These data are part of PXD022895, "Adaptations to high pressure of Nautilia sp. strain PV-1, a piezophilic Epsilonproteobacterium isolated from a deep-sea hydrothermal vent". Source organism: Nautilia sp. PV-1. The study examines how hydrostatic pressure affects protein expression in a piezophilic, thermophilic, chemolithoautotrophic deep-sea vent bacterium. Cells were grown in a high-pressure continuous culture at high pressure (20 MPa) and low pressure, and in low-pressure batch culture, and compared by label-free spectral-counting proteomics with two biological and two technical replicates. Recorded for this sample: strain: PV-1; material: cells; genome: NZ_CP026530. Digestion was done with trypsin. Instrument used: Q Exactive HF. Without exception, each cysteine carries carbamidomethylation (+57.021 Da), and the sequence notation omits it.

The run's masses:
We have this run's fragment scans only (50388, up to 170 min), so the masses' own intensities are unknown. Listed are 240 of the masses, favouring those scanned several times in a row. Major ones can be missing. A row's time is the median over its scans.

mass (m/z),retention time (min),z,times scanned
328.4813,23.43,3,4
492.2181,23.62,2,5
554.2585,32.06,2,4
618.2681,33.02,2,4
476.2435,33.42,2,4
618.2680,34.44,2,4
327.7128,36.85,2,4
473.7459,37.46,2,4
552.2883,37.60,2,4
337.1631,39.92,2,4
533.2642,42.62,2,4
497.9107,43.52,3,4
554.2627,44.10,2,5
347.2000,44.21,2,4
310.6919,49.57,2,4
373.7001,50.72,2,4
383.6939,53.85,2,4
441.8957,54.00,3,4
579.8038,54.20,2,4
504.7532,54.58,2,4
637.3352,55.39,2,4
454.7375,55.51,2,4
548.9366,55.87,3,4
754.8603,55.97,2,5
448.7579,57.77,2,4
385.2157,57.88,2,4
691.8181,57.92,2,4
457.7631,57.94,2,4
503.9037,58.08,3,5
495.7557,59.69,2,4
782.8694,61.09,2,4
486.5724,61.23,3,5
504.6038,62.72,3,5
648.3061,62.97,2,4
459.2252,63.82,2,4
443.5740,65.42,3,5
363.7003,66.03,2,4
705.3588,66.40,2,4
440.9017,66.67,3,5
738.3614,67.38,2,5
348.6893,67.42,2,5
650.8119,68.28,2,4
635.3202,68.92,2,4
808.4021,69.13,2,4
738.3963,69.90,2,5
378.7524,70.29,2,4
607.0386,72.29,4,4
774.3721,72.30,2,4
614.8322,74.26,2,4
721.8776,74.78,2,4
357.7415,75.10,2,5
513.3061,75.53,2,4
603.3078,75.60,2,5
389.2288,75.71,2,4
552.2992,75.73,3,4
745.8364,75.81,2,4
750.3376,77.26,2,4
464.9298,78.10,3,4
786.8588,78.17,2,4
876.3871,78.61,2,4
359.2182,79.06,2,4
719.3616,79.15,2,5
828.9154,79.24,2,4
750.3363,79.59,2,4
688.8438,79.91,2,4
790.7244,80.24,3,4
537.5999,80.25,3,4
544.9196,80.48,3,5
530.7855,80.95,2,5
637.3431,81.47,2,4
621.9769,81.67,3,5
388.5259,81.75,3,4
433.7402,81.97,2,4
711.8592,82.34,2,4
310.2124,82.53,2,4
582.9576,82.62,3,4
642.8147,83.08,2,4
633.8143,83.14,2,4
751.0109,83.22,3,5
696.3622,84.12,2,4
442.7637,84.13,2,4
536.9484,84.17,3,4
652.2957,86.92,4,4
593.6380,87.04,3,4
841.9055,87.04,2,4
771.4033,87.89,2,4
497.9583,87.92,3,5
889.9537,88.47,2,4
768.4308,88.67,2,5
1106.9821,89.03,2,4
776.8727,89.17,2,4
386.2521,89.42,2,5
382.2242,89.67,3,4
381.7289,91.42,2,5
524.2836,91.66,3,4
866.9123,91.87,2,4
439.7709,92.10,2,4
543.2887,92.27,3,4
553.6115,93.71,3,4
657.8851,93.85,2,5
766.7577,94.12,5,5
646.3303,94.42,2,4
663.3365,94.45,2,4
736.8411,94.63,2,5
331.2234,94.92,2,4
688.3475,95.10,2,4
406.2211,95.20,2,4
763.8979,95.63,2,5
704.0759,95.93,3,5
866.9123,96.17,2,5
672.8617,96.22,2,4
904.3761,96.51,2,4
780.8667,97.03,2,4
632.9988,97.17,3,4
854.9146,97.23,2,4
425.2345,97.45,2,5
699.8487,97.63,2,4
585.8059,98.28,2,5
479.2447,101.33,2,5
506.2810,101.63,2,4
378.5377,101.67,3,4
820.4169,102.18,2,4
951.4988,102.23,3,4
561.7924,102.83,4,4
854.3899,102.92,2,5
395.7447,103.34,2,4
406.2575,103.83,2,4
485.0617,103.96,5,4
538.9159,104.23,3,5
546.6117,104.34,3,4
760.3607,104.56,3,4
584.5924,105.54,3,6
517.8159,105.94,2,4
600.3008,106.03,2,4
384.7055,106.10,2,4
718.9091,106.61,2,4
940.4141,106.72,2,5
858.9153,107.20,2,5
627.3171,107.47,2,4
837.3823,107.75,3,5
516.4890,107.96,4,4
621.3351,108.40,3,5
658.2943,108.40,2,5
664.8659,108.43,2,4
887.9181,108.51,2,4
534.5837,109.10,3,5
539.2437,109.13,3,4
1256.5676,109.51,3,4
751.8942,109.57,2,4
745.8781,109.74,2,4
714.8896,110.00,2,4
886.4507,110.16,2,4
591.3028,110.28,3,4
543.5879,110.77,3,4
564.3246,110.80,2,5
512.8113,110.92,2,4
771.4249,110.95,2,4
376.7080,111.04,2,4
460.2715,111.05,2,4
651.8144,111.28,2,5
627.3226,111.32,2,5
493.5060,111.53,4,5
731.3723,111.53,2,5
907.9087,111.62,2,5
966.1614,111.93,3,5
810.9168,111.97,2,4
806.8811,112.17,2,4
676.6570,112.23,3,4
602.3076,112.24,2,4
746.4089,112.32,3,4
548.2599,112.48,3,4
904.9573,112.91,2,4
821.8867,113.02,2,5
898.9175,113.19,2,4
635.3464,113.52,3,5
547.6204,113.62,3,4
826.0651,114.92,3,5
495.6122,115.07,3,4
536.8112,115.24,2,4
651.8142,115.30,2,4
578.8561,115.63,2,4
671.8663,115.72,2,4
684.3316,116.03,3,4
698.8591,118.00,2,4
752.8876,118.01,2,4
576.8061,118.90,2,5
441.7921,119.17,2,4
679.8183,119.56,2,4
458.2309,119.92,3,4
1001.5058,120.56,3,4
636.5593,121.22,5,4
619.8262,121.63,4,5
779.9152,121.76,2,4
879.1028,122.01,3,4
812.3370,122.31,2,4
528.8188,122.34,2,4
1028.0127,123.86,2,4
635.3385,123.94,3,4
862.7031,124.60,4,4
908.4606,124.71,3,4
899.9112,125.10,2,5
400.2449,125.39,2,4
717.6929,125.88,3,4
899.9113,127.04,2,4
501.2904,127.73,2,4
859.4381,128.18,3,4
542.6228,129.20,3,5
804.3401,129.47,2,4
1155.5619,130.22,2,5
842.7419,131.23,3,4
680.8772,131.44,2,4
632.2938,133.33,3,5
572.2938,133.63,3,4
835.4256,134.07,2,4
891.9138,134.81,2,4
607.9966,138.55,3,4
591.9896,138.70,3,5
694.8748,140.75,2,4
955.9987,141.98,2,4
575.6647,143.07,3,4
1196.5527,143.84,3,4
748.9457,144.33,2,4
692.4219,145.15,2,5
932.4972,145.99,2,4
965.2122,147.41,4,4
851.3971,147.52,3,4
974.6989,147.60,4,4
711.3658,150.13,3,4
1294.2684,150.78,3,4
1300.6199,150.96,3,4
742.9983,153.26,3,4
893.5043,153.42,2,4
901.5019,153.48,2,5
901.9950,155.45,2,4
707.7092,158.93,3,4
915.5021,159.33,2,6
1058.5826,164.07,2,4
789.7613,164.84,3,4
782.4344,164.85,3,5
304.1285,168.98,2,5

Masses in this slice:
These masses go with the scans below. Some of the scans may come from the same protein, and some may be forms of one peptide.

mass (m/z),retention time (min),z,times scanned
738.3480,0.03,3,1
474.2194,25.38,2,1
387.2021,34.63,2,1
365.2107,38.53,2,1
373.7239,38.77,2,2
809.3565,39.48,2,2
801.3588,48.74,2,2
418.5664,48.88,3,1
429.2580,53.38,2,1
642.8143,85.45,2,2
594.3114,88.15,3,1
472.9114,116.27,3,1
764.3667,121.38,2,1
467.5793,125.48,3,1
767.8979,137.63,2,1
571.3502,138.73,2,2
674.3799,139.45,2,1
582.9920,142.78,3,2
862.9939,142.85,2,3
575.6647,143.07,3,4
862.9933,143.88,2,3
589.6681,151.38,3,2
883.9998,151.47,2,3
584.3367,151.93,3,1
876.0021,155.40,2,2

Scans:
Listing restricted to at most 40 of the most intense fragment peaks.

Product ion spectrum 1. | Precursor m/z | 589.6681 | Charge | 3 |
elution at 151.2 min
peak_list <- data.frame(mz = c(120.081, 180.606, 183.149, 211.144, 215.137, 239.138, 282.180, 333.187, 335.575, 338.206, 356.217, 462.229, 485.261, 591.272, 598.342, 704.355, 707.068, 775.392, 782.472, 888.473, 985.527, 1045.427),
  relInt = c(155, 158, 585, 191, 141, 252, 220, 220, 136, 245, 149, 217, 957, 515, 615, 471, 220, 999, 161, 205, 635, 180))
Annotated peaks: 183.149 = int PI-CO | 211.144 = int PI | 239.138 = b2-H2O | 282.180 = int IAP | 333.187 = y3 | 338.206 = b3-H2O | 356.217 = b3 | 462.229 = y4 | 485.261 = b4 | 591.272 = y5 | 598.342 = b5 | 704.355 = y6 | 775.392 = y7 | 888.473 = y8 | 985.527 = y9
Leading candidate: [+42.0106]-LTVELIAPIALEEGTR
How sure: good, 90%
From: Elongation factor Tu (tuf, B9L7I8, Nautilia profundicola)

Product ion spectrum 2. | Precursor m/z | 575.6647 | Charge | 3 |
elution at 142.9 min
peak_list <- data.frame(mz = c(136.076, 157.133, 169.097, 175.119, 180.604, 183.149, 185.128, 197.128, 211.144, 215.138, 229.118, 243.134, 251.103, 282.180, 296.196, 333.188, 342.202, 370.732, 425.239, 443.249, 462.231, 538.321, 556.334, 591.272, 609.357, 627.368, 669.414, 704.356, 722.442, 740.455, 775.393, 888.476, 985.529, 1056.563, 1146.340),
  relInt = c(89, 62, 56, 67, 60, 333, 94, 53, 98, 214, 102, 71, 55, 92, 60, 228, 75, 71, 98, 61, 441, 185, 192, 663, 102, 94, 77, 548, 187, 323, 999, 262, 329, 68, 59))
Relative to scan 1, this peptide measures about 42.01 Da lighter. The peaks in common include scan 1's y3, y4, y5, y6, y7, y8 and y9. Moved by the same mass: that scan's b4 to 443.249, b5 to 556.334.
Annotated peaks: 157.133 = int IA-CO | 169.097 = int AP | 175.119 = y1 | 183.149 = int PI-CO | 185.128 = int IA | 197.128 = b2-H2O | 211.144 = int PI | 215.138 = b2 | 229.118 = int VE | 243.134 = int EL | 282.180 = int IAP | 296.196 = b3-H2O | 333.188 = y3 | 342.202 = int VEL | 425.239 = b4-H2O | 443.249 = b4 | 462.231 = y4 | 538.321 = b5-H2O | 556.334 = b5 | 591.272 = y5 | 669.414 = b6 | 704.356 = y6 | 722.442 = b7-H2O | 740.455 = b7 | 775.393 = y7 | 888.476 = y8 | 985.529 = y9 | 1056.563 = y10
Leading candidate: LTVELIAPIALEEGTR
How sure: firm, 99%
From: Elongation factor Tu (tuf, B9L7I8, Nautilia profundicola)

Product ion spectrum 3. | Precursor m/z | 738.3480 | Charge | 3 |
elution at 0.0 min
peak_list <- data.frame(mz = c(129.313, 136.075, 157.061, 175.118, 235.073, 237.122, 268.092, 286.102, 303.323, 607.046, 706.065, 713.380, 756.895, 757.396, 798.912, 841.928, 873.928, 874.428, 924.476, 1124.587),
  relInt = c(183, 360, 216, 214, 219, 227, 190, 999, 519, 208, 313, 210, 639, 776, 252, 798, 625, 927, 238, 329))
Annotated peaks: 136.075 = imm. Y | 175.118 = y1 | 235.073 = int SM[+15.9949] | 286.102 = b3-H2O | 713.380 = y12(2+) | 756.895 = y13(2+) | 757.396 = y13(2+) 13C | 841.928 = y15-CH4SO(2+) | 873.928 = y15(2+) | 874.428 = y15(2+) 13C | 924.476 = y7 | 1124.587 = y9
Leading candidate: DSTYSM[+15.9949]SSTLSLTKVEYER
How sure: good, 90%

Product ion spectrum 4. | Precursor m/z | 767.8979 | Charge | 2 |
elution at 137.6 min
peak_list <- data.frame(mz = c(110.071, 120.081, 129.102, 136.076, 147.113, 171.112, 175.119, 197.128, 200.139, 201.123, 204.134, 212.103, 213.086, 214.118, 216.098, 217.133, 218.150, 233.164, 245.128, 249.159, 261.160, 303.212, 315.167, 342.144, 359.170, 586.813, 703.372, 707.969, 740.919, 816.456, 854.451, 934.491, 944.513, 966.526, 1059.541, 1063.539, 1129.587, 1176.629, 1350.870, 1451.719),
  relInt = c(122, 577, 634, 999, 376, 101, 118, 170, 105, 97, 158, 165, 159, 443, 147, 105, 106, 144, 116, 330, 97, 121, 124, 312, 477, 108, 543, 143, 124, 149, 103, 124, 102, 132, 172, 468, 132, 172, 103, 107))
Annotated peaks: -
Leading candidate: no reliable match

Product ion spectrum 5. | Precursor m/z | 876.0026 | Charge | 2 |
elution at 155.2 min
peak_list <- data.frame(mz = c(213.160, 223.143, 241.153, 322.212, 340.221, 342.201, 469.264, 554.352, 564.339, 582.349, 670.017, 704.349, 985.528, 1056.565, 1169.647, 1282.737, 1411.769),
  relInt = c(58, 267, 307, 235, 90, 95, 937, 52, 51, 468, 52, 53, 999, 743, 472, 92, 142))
Annotated peaks: 213.160 = a2 | 223.143 = b2-H2O | 241.153 = b2 | 322.212 = b3-H2O | 340.221 = b3 | 342.201 = int VEL | 469.264 = b4 | 554.352 = a5 | 564.339 = b5-H2O | 582.349 = b5 | 704.349 = y6 | 985.528 = y9 | 1056.565 = y10 | 1169.647 = y11 | 1282.737 = y12 | 1411.769 = y13
Leading candidate: [+26.0157]-LTVELIAPIALEEGTR
How sure: tentative, 40%
Also possible: none of these [tentative, 60%]
From: Elongation factor Tu (tuf, B9L7I8, Nautilia profundicola), if the peptide is right

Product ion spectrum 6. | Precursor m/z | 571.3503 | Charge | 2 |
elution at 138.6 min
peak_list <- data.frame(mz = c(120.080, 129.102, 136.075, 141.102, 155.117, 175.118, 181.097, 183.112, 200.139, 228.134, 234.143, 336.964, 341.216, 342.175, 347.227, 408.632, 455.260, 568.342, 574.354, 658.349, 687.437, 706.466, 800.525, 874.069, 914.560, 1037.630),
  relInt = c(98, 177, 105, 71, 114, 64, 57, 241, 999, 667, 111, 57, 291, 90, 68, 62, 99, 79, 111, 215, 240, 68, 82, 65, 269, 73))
Annotated peaks: 129.102 = y1-H2O | 200.139 = a2 | 228.134 = b2 | 234.143 = y2 | 341.216 = int LNI | 342.175 = b3 | 347.227 = y3 | 455.260 = b4 | 568.342 = b5 | 574.354 = y5 | 687.437 = y6 | 800.525 = y7 | 914.560 = y8
Leading candidate: NLNILNIISK
How sure: firm, 99%
From: Periplasmic protein (NAMH_0470, B9L8D0, Nautilia profundicola)

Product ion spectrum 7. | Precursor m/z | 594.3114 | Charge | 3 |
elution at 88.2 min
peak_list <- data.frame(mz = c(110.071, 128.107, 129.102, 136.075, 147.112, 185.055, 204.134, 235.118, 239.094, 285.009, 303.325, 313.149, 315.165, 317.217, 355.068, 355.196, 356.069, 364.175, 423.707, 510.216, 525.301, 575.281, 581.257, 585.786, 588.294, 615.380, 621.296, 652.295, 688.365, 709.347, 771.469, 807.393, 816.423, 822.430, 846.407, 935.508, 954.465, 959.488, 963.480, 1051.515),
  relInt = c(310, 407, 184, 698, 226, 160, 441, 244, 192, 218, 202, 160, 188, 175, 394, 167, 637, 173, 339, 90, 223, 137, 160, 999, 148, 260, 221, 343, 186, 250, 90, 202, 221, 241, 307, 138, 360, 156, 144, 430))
Annotated peaks: 110.071 = imm. H | 129.102 = y1-H2O | 136.075 = imm. Y | 147.112 = y1 | 204.134 = y2 | 315.165 = y3-H2O | 423.707 = b7(2+) | 621.296 = b5 | 709.347 = y6 | 822.430 = y7 | 846.407 = b7 | 935.508 = y8 | 959.488 = b8
Leading candidate: KPHEEPQILNYVEGK
How sure: good, 90%
From: Methionine aminopeptidase (map, B9L6L3, Nautilia profundicola)
Probable second peptide in the scan: IPSAVGYQPTLATEM[+15.9949]GK [z=3] - 525.301 = b6 | 581.257 = y5 | 652.295 = y6 | 688.365 = b7 | 816.423 = b8 | 963.480 = y9

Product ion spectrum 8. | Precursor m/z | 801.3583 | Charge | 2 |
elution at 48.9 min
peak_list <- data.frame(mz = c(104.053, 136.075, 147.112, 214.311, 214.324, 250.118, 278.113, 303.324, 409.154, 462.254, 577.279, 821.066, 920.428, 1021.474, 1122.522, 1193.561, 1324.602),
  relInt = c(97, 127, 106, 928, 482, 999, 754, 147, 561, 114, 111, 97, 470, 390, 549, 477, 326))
Annotated peaks: 104.053 = imm. M | 136.075 = imm. Y | 147.112 = y1 | 250.118 = a2 | 278.113 = b2 | 409.154 = b3 | 462.254 = y4 | 577.279 = y5 | 920.428 = y9 | 1021.474 = y10 | 1122.522 = y11 | 1193.561 = y12 | 1324.602 = y13
Leading candidate: NYMATTGANTDSVEK
How sure: firm, 99%
From: Lipoprotein (NAMH_0979, B9L9S1, Nautilia profundicola)

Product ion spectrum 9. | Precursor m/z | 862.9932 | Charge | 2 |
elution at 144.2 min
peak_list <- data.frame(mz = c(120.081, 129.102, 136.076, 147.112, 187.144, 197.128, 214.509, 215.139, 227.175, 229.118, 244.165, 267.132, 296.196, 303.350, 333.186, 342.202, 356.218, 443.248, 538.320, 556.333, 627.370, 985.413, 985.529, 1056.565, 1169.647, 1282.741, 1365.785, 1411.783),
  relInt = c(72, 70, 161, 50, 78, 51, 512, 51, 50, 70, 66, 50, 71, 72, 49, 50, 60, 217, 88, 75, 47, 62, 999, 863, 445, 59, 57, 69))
The same neutral mass as scan 2, in a different charge state. Shared peaks include scan 2's b2, b4, b5, y3, y9 and y10.
Annotated peaks: 187.144 = a2 | 197.128 = b2-H2O | 215.139 = b2 | 227.175 = int LI | 229.118 = int VE | 296.196 = b3-H2O | 333.186 = y3 | 342.202 = int VEL | 356.218 = int ELI | 443.248 = b4 | 538.320 = b5-H2O | 556.333 = b5 | 985.529 = y9 | 1056.565 = y10 | 1169.647 = y11 | 1282.741 = y12 | 1411.783 = y13
Leading candidate: LTVELIAPIALEEGTR
How sure: good, 90%
From: Elongation factor Tu (tuf, B9L7I8, Nautilia profundicola)

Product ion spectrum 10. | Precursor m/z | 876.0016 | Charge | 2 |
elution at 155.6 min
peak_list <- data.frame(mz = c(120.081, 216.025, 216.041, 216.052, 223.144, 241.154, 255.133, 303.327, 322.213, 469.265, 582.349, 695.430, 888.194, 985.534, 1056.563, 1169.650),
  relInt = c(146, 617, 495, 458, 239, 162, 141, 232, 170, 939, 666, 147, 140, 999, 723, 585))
Annotated peaks: 223.144 = b2-H2O | 241.154 = b2 | 322.213 = b3-H2O | 469.265 = b4 | 582.349 = b5 | 695.430 = b6 | 985.534 = y9 | 1056.563 = y10 | 1169.650 = y11
Leading candidate: [+26.0157]-LTVELIAPIALEEGTR
How sure: tentative, 40%
Also possible: none of these [tentative, 60%]
From: Elongation factor Tu (tuf, B9L7I8, Nautilia profundicola), if the peptide is right

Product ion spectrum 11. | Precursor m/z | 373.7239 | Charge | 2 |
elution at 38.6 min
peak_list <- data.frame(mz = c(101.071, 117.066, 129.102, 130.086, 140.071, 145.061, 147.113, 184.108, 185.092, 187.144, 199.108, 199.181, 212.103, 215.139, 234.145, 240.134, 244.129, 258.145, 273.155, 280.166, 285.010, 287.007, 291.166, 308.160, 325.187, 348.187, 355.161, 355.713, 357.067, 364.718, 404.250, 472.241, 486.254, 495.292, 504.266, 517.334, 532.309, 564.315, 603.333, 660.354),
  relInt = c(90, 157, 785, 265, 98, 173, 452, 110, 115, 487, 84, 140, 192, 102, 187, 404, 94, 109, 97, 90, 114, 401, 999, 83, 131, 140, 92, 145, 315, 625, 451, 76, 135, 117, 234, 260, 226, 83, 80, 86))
Annotated peaks: 101.071 = a1 | 117.066 = int GS-CO | 129.102 = y1-H2O | 130.086 = y1-NH3 | 145.061 = int GS | 147.113 = y1 | 187.144 = int TL-CO | 212.103 = b2-H2O | 215.139 = int TL | 234.145 = y2 | 240.134 = int IGS-H2O | 258.145 = int IGS | 273.155 = y3-H2O | 291.166 = y3 | 325.187 = b3-H2O | 364.718 = precursor-H2O(2+) | 404.250 = y4 | 495.292 = b5-H2O | 517.334 = y5
Leading candidate: QTLIGSK
How sure: firm, 99%
From: Lipoprotein (NAMH_0979, B9L9S1, Nautilia profundicola)

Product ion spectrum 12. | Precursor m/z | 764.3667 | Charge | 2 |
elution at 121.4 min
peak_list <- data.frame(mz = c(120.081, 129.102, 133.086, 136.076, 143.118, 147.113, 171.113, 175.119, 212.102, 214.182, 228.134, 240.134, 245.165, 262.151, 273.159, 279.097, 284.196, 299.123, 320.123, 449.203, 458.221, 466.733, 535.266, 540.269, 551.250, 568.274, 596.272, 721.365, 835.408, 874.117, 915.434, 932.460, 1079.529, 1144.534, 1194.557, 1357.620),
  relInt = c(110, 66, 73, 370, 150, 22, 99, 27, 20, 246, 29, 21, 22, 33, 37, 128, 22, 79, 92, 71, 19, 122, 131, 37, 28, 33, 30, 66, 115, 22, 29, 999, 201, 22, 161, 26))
Annotated peaks: 120.081 = imm. F | 136.076 = imm. Y | 143.118 = a2 | 171.113 = b2 | 175.119 = y1 | 212.102 = int PN | 262.151 = y2 | 279.097 = int YD | 449.203 = b4 | 458.221 = y8-NH3(2+) | 466.733 = y8(2+) | 535.266 = y4 | 540.269 = y9(2+) | 568.274 = a5 | 596.272 = b5 | 721.365 = y6 | 835.408 = y7 | 915.434 = y8-NH3 | 932.460 = y8 | 1079.529 = y9 | 1194.557 = y10 | 1357.620 = y11
Leading candidate: GLYDFPNSVCISR
How sure: firm, 99%
From: Methionine aminopeptidase (map, B9L6L3, Nautilia profundicola)

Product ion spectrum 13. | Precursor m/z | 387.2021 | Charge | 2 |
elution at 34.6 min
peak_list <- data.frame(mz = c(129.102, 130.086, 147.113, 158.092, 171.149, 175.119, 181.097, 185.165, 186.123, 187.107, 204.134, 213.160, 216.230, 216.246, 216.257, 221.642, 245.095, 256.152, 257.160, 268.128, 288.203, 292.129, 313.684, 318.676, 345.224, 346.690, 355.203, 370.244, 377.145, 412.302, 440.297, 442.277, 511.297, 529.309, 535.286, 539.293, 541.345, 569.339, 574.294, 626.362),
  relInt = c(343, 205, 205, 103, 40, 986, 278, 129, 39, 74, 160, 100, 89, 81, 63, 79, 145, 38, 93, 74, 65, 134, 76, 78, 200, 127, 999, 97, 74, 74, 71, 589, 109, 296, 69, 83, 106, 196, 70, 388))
Annotated peaks: 158.092 = y1-NH3 | 175.119 = y1 | 181.097 = b2-CH4SO | 221.642 = y4(2+) | 245.095 = b2 | 256.152 = y5-H2O(2+) | 268.128 = b3-CH4SO | 288.203 = y2 | 313.684 = y6(2+) | 345.224 = y3 | 355.203 = precursor-CH4SO(2+) | 442.277 = y4 | 511.297 = y5-H2O | 529.309 = y5 | 535.286 = b6-CH4SO | 626.362 = y6
Leading candidate: M[+15.9949]PSPGLR
How sure: firm, 98%
From: S-ribosylhomocysteine lyase (luxS, B9L8B0, Nautilia profundicola)

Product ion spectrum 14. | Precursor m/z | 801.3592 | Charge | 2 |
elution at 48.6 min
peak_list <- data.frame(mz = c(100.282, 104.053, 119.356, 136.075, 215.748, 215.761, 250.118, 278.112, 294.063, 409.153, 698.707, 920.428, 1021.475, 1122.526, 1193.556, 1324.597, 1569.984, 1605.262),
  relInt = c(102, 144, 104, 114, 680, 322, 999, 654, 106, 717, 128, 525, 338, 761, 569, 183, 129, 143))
The same precursor as scan 8 and at about the same time. The peaks in common include scan 8's b2, b3, y9, y10, y11, y12 and y13.
Annotated peaks: 104.053 = imm. M | 136.075 = imm. Y | 250.118 = a2 | 278.112 = b2 | 409.153 = b3 | 920.428 = y9 | 1021.475 = y10 | 1122.526 = y11 | 1193.556 = y12 | 1324.597 = y13
Leading candidate: NYMATTGANTDSVEK
How sure: good, 90%
From: Lipoprotein (NAMH_0979, B9L9S1, Nautilia profundicola)

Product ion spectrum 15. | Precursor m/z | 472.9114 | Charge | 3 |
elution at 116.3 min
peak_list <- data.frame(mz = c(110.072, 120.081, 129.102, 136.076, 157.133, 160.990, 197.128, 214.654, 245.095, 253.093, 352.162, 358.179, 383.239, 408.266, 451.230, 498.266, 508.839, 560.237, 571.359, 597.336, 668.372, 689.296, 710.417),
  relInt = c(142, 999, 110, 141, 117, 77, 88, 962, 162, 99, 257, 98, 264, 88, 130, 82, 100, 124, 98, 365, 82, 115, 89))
Annotated peaks: 110.072 = imm. H | 120.081 = imm. F | 129.102 = y1-H2O | 245.095 = b2 | 253.093 = int DH | 352.162 = int VDH | 358.179 = b3 | 383.239 = y3 | 451.230 = int VDHV | 498.266 = y4 | 560.237 = b5 | 597.336 = y5 | 689.296 = b6-H2O | 710.417 = y6
Leading candidate: PM[+15.9949]LDSFLVDHVK
How sure: firm, 99%
From: S-ribosylhomocysteine lyase (luxS, B9L8B0, Nautilia profundicola)

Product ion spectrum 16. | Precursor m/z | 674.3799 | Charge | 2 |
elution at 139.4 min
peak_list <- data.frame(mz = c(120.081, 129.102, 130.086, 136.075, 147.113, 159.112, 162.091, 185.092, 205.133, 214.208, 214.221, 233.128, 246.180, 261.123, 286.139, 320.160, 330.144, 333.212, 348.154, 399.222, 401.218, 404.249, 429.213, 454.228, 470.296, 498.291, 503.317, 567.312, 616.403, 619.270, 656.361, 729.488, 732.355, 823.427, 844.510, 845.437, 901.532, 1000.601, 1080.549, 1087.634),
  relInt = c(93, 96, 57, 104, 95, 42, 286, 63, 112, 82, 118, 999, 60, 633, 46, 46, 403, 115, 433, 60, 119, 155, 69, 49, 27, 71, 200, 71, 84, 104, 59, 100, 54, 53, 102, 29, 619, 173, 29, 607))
Annotated peaks: -
Leading candidate: unidentified

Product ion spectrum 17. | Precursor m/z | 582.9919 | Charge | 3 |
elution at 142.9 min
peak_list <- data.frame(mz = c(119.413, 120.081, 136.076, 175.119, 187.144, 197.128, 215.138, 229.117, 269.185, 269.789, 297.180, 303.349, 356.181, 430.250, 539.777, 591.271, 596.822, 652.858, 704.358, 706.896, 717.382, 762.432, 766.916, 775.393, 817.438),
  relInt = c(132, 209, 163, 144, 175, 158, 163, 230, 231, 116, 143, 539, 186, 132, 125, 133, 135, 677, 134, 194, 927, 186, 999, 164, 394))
Annotated peaks: -
Leading candidate: no confident match

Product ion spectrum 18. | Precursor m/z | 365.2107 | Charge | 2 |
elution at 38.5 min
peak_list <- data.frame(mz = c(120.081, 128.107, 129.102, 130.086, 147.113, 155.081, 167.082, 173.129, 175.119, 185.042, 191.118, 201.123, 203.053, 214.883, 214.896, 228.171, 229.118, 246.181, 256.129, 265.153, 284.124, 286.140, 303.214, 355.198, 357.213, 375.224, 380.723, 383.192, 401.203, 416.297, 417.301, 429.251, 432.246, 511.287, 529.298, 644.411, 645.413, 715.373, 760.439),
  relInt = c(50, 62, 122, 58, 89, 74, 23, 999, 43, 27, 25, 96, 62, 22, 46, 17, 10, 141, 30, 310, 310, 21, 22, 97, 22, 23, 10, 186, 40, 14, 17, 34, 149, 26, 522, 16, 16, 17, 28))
Annotated peaks: 129.102 = y1-H2O | 130.086 = y1-NH3 | 147.113 = y1
Leading candidate: [-17.0265]-QTLIGSK
How sure: tentative, 60%
Also possible: none of these [tentative, 40%]
From: Lipoprotein (NAMH_0979, B9L9S1, Nautilia profundicola), if the peptide is right

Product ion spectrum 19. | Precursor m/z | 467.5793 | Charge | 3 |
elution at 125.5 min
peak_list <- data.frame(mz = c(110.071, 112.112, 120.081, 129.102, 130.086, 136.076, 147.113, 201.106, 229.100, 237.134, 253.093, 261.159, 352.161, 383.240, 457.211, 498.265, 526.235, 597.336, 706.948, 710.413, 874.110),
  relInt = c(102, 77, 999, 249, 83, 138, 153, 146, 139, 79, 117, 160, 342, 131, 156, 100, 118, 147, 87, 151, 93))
Compared with scan 15, the neutral mass is about 16.00 Da lighter. The peaks in common include scan 15's y3, y4, y5 and y6. Moved by the same mass: scan 15's b2 to 229.100.
Annotated peaks: 110.071 = imm. H | 120.081 = imm. F | 129.102 = y1-H2O | 130.086 = y1-NH3 | 147.113 = y1 | 201.106 = a2 | 229.100 = b2 | 237.134 = int HV | 253.093 = int DH | 261.159 = int FL | 352.161 = int VDH | 383.240 = y3 | 457.211 = b4 | 498.265 = y4 | 526.235 = b5-H2O | 597.336 = y5 | 710.413 = y6
Leading candidate: PMLDSFLVDHVK
How sure: firm, 99%
From: S-ribosylhomocysteine lyase (luxS, B9L8B0, Nautilia profundicola)

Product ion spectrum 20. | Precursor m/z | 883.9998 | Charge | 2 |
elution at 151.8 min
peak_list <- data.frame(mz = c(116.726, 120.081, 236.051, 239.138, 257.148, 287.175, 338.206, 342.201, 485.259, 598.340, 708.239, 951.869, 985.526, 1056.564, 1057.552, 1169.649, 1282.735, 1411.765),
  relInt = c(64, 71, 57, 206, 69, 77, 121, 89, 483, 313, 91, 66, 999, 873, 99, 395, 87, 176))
Annotated peaks: 239.138 = b2-H2O | 257.148 = b2 | 338.206 = b3-H2O | 342.201 = int VEL | 485.259 = b4 | 598.340 = b5 | 985.526 = y9 | 1056.564 = y10 | 1169.649 = y11 | 1282.735 = y12 | 1411.765 = y13
Leading candidate: [+42.0106]-LTVELIAPIALEEGTR
How sure: tentative, 40%
Also possible: none of these [tentative, 60%]
From: Elongation factor Tu (tuf, B9L7I8, Nautilia profundicola), if the peptide is right

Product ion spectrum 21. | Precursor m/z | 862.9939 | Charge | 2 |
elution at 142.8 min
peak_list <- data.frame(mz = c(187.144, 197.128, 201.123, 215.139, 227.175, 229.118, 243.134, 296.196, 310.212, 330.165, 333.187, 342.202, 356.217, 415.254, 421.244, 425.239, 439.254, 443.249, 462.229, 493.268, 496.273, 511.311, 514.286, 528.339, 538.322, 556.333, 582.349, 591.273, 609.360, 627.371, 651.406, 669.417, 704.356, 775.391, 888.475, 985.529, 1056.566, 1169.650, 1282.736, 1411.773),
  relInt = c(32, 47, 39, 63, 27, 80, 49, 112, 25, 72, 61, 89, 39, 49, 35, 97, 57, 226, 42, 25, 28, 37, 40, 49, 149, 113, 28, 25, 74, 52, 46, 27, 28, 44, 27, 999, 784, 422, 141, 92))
Same neutral mass as scan 2, in a different charge state and at about the same time. Shared peaks include that scan's y3, y4, y5, y6, y7, y8, y9 and y10.
Annotated peaks: 187.144 = a2 | 197.128 = b2-H2O | 201.123 = int TV | 215.139 = b2 | 227.175 = int LI | 229.118 = int VE | 243.134 = int EL | 296.196 = b3-H2O | 330.165 = int TVE | 333.187 = y3 | 342.202 = int VEL | 356.217 = int ELI | 415.254 = a4 | 425.239 = b4-H2O | 443.249 = b4 | 462.229 = y4 | 493.268 = y9(2+) | 528.339 = a5 | 538.322 = b5-H2O | 556.333 = b5 | 591.273 = y5 | 651.406 = b6-H2O | 669.417 = b6 | 704.356 = y6 | 775.391 = y7 | 888.475 = y8 | 985.529 = y9 | 1056.566 = y10 | 1169.650 = y11 | 1282.736 = y12 | 1411.773 = y13
Leading candidate: LTVELIAPIALEEGTR
How sure: firm, 99%
From: Elongation factor Tu (tuf, B9L7I8, Nautilia profundicola)

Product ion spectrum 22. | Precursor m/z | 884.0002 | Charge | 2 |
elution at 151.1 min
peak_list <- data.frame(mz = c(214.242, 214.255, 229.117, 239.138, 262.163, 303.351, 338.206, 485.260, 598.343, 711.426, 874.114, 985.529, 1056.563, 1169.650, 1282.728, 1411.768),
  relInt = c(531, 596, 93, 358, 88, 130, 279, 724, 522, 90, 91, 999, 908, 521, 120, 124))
Annotated peaks: 229.117 = int VE | 239.138 = b2-H2O | 338.206 = b3-H2O | 485.260 = b4 | 598.343 = b5 | 711.426 = b6 | 985.529 = y9 | 1056.563 = y10 | 1169.650 = y11 | 1282.728 = y12 | 1411.768 = y13
Leading candidate: [+42.0106]-LTVELIAPIALEEGTR
How sure: tentative, 40%
Also possible: none of these [tentative, 60%]
From: Elongation factor Tu (tuf, B9L7I8, Nautilia profundicola), if the peptide is right

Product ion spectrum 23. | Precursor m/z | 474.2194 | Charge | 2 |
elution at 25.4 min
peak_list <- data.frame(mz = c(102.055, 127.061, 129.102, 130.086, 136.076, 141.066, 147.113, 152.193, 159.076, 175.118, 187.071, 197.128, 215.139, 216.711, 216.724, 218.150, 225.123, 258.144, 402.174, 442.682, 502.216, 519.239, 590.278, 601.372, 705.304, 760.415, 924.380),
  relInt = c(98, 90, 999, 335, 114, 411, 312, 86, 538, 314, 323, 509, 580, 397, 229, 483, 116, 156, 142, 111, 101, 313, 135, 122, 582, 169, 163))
Annotated peaks: -
Leading candidate: no peptide assigned

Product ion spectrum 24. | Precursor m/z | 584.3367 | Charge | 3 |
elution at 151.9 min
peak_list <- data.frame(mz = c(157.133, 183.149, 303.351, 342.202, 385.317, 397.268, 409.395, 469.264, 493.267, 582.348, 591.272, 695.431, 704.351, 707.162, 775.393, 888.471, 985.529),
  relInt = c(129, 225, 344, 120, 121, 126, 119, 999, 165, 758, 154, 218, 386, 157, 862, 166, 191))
Against scan 21, this peptide measures about 26.02 Da heavier. Shared peaks include that scan's y5, y6, y7, y8, y9 and y9(2+). Shifted by that mass: that scan's b4 to 469.264, b5 to 582.348, b6 to 695.431.
Annotated peaks: 342.202 = int VEL | 469.264 = b4 | 493.267 = y9(2+) | 582.348 = b5 | 591.272 = y5 | 695.431 = b6 | 704.351 = y6 | 775.393 = y7 | 888.471 = y8 | 985.529 = y9
Leading candidate: [+26.0157]-LTVELIAPIALEEGTR
How sure: good, 90%
From: Elongation factor Tu (tuf, B9L7I8, Nautilia profundicola)

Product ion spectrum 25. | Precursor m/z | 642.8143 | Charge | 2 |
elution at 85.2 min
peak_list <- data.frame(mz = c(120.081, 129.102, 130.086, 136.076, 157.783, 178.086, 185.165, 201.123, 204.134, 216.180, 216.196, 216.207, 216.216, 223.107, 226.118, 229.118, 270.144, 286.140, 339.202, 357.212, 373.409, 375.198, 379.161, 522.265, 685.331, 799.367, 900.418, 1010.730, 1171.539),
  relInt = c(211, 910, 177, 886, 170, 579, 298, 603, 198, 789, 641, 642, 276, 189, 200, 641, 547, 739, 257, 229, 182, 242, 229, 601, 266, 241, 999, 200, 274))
Annotated peaks: -
Leading candidate: not identified

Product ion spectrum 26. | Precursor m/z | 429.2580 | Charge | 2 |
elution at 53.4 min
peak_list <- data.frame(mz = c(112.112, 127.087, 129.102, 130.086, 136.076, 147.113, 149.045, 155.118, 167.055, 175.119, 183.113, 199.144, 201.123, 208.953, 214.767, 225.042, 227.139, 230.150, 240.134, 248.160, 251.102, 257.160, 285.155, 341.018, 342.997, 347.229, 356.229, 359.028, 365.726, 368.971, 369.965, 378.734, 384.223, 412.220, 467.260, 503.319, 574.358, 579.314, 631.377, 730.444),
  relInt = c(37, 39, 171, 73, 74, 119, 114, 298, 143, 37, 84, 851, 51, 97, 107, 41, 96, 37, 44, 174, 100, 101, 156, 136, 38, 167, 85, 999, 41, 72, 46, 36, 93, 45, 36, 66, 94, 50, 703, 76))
Annotated peaks: 129.102 = y1-H2O | 130.086 = y1-NH3 | 147.113 = y1 | 183.113 = int VT-H2O | 199.144 = a2 | 201.123 = int VT | 227.139 = b2 | 230.150 = y2-H2O | 248.160 = y2 | 285.155 = int VGAG | 347.229 = y3 | 365.726 = y8(2+) | 384.223 = a5 | 412.220 = b5 | 503.319 = y5 | 574.358 = y6 | 631.377 = y7 | 730.444 = y8
Leading candidate: [+26.0157]-TVGAGVVTK
How sure: good, 85%
Also possible: none of these [speculative, 15%]
From: Elongation factor Tu (tuf, B9L7I8, Nautilia profundicola)

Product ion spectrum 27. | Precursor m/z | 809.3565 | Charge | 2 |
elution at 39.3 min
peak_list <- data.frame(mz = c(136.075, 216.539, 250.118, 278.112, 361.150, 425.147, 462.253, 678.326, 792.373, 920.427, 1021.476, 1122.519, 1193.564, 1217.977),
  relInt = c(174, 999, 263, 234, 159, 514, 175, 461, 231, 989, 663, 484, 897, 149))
Against scan 14, the neutral mass is about 15.99 Da heavier. The peaks in common include that scan's b2, y9, y10, y11 and y12. Moved by the same mass: that scan's b3 to 425.147.
Annotated peaks: 136.075 = imm. Y | 250.118 = a2 | 278.112 = b2 | 361.150 = b3-CH4SO | 425.147 = b3 | 462.253 = y4 | 678.326 = y6 | 792.373 = y7 | 920.427 = y9 | 1021.476 = y10 | 1122.519 = y11 | 1193.564 = y12
Leading candidate: NYM[+15.9949]ATTGANTDSVEK
How sure: firm, 99%
From: Lipoprotein (NAMH_0979, B9L9S1, Nautilia profundicola)

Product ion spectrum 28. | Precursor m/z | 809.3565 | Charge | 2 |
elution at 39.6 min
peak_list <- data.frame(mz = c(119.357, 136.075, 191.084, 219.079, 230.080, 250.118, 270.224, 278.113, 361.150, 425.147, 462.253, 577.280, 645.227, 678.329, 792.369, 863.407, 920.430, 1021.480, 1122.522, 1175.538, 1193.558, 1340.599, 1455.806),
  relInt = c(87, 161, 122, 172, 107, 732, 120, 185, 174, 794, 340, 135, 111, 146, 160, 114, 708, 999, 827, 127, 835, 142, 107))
The same precursor as scan 27 and at about the same time. The peaks in common include that scan's b3, y4, y6, y7, y9, y10, y11 and y12.
Annotated peaks: 136.075 = imm. Y | 191.084 = int M[+15.9949]A-CO | 219.079 = int M[+15.9949]A | 250.118 = a2 | 278.113 = b2 | 361.150 = b3-CH4SO | 425.147 = b3 | 462.253 = y4 | 577.280 = y5 | 678.329 = y6 | 792.369 = y7 | 863.407 = y8 | 920.430 = y9 | 1021.480 = y10 | 1122.522 = y11 | 1175.538 = y12-H2O | 1193.558 = y12 | 1340.599 = y13
Leading candidate: NYM[+15.9949]ATTGANTDSVEK
How sure: firm, 99%
From: Lipoprotein (NAMH_0979, B9L9S1, Nautilia profundicola)

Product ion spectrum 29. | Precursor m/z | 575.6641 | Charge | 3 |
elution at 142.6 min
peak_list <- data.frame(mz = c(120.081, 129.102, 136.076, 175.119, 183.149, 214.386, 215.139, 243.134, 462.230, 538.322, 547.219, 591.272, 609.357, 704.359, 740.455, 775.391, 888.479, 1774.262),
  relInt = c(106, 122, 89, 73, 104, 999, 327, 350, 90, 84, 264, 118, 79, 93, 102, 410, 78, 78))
Same precursor as scan 2 and at about the same time. Recurring here: that scan's b2, b7, y1, y4, y5, y6, y7 and y8.
Annotated peaks: 175.119 = y1 | 215.139 = b2 | 462.230 = y4 | 538.322 = b5-H2O | 591.272 = y5 | 704.359 = y6 | 740.455 = b7 | 775.391 = y7 | 888.479 = y8
Leading candidate: LTVELIAPIALEEGTR
How sure: firm, 99%
From: Elongation factor Tu (tuf, B9L7I8, Nautilia profundicola)

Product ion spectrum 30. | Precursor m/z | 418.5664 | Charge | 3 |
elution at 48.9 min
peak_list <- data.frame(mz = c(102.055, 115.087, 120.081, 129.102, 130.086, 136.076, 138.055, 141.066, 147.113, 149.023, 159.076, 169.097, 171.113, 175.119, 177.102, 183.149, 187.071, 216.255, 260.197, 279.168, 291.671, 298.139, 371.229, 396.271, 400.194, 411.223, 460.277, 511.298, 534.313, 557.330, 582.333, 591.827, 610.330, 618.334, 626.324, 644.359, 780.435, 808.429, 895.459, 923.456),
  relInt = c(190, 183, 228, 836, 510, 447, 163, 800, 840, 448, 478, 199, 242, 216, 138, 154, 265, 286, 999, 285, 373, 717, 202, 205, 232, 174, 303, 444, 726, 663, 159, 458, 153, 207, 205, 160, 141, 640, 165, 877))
Annotated peaks: -
Leading candidate: none found

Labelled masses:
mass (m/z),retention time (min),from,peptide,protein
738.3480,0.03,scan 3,DSTYSM[+15.9949]SSTLSLTKVEYER,-
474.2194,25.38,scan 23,unassigned,-
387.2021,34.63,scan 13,M[+15.9949]PSPGLR,luxS
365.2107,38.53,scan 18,[-17.0265]-QTLIGSK (uncertain),"Lipoprotein (B9L9S1), if the peptide is right"
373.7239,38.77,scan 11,QTLIGSK,Lipoprotein (B9L9S1)
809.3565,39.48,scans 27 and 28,NYM[+15.9949]ATTGANTDSVEK,Lipoprotein (B9L9S1)
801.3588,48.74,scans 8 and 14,NYMATTGANTDSVEK,Lipoprotein (B9L9S1)
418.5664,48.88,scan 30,unassigned,-
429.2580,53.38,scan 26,[+26.0157]-TVGAGVVTK,tuf
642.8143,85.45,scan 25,unassigned,-
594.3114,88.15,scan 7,KPHEEPQILNYVEGK,map
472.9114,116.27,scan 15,PM[+15.9949]LDSFLVDHVK,luxS
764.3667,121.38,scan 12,GLYDFPNSVCISR,map
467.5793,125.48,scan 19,PMLDSFLVDHVK,luxS
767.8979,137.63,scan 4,unassigned,-
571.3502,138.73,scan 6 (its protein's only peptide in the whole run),NLNILNIISK,Periplasmic protein (B9L8D0) (rests on one peptide)
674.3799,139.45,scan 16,unassigned,-
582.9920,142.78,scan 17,unassigned,-
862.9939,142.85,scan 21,LTVELIAPIALEEGTR,tuf
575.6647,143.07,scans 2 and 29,LTVELIAPIALEEGTR,tuf
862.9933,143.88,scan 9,LTVELIAPIALEEGTR,tuf
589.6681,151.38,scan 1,[+42.0106]-LTVELIAPIALEEGTR,tuf
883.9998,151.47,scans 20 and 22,[+42.0106]-LTVELIAPIALEEGTR (only a guess),"tuf, if the peptide is right"
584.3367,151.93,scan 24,[+26.0157]-LTVELIAPIALEEGTR,tuf
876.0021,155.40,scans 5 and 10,[+26.0157]-LTVELIAPIALEEGTR (only a guess),"tuf, if the peptide is right"

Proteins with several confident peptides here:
- Scans 1, 2, 9, 21, 24, 26 and 29: 2 peptides of Elongation factor Tu (tuf, B9L7I8, Nautilia profundicola). These scans cover residues 364-379 and 388-396 of its 399 residues. Scans 5, 10, 20 and 22 may belong here too.
- Scans 7 and 12: 2 peptides of Methionine aminopeptidase (map, B9L6L3, Nautilia profundicola). These scans cover residues 60-72 and 174-188 of its 252 residues.
- Scans 8, 11, 14, 27 and 28: 2 peptides of Lipoprotein (NAMH_0979, B9L9S1, Nautilia profundicola). These scans cover residues 99-113 and 125-131 of its 193 residues. Scan 18 may belong here too.
- Scans 13, 15 and 19: 2 peptides of S-ribosylhomocysteine lyase (luxS, B9L8B0, Nautilia profundicola). These scans cover residues 2-20 of its 177 residues.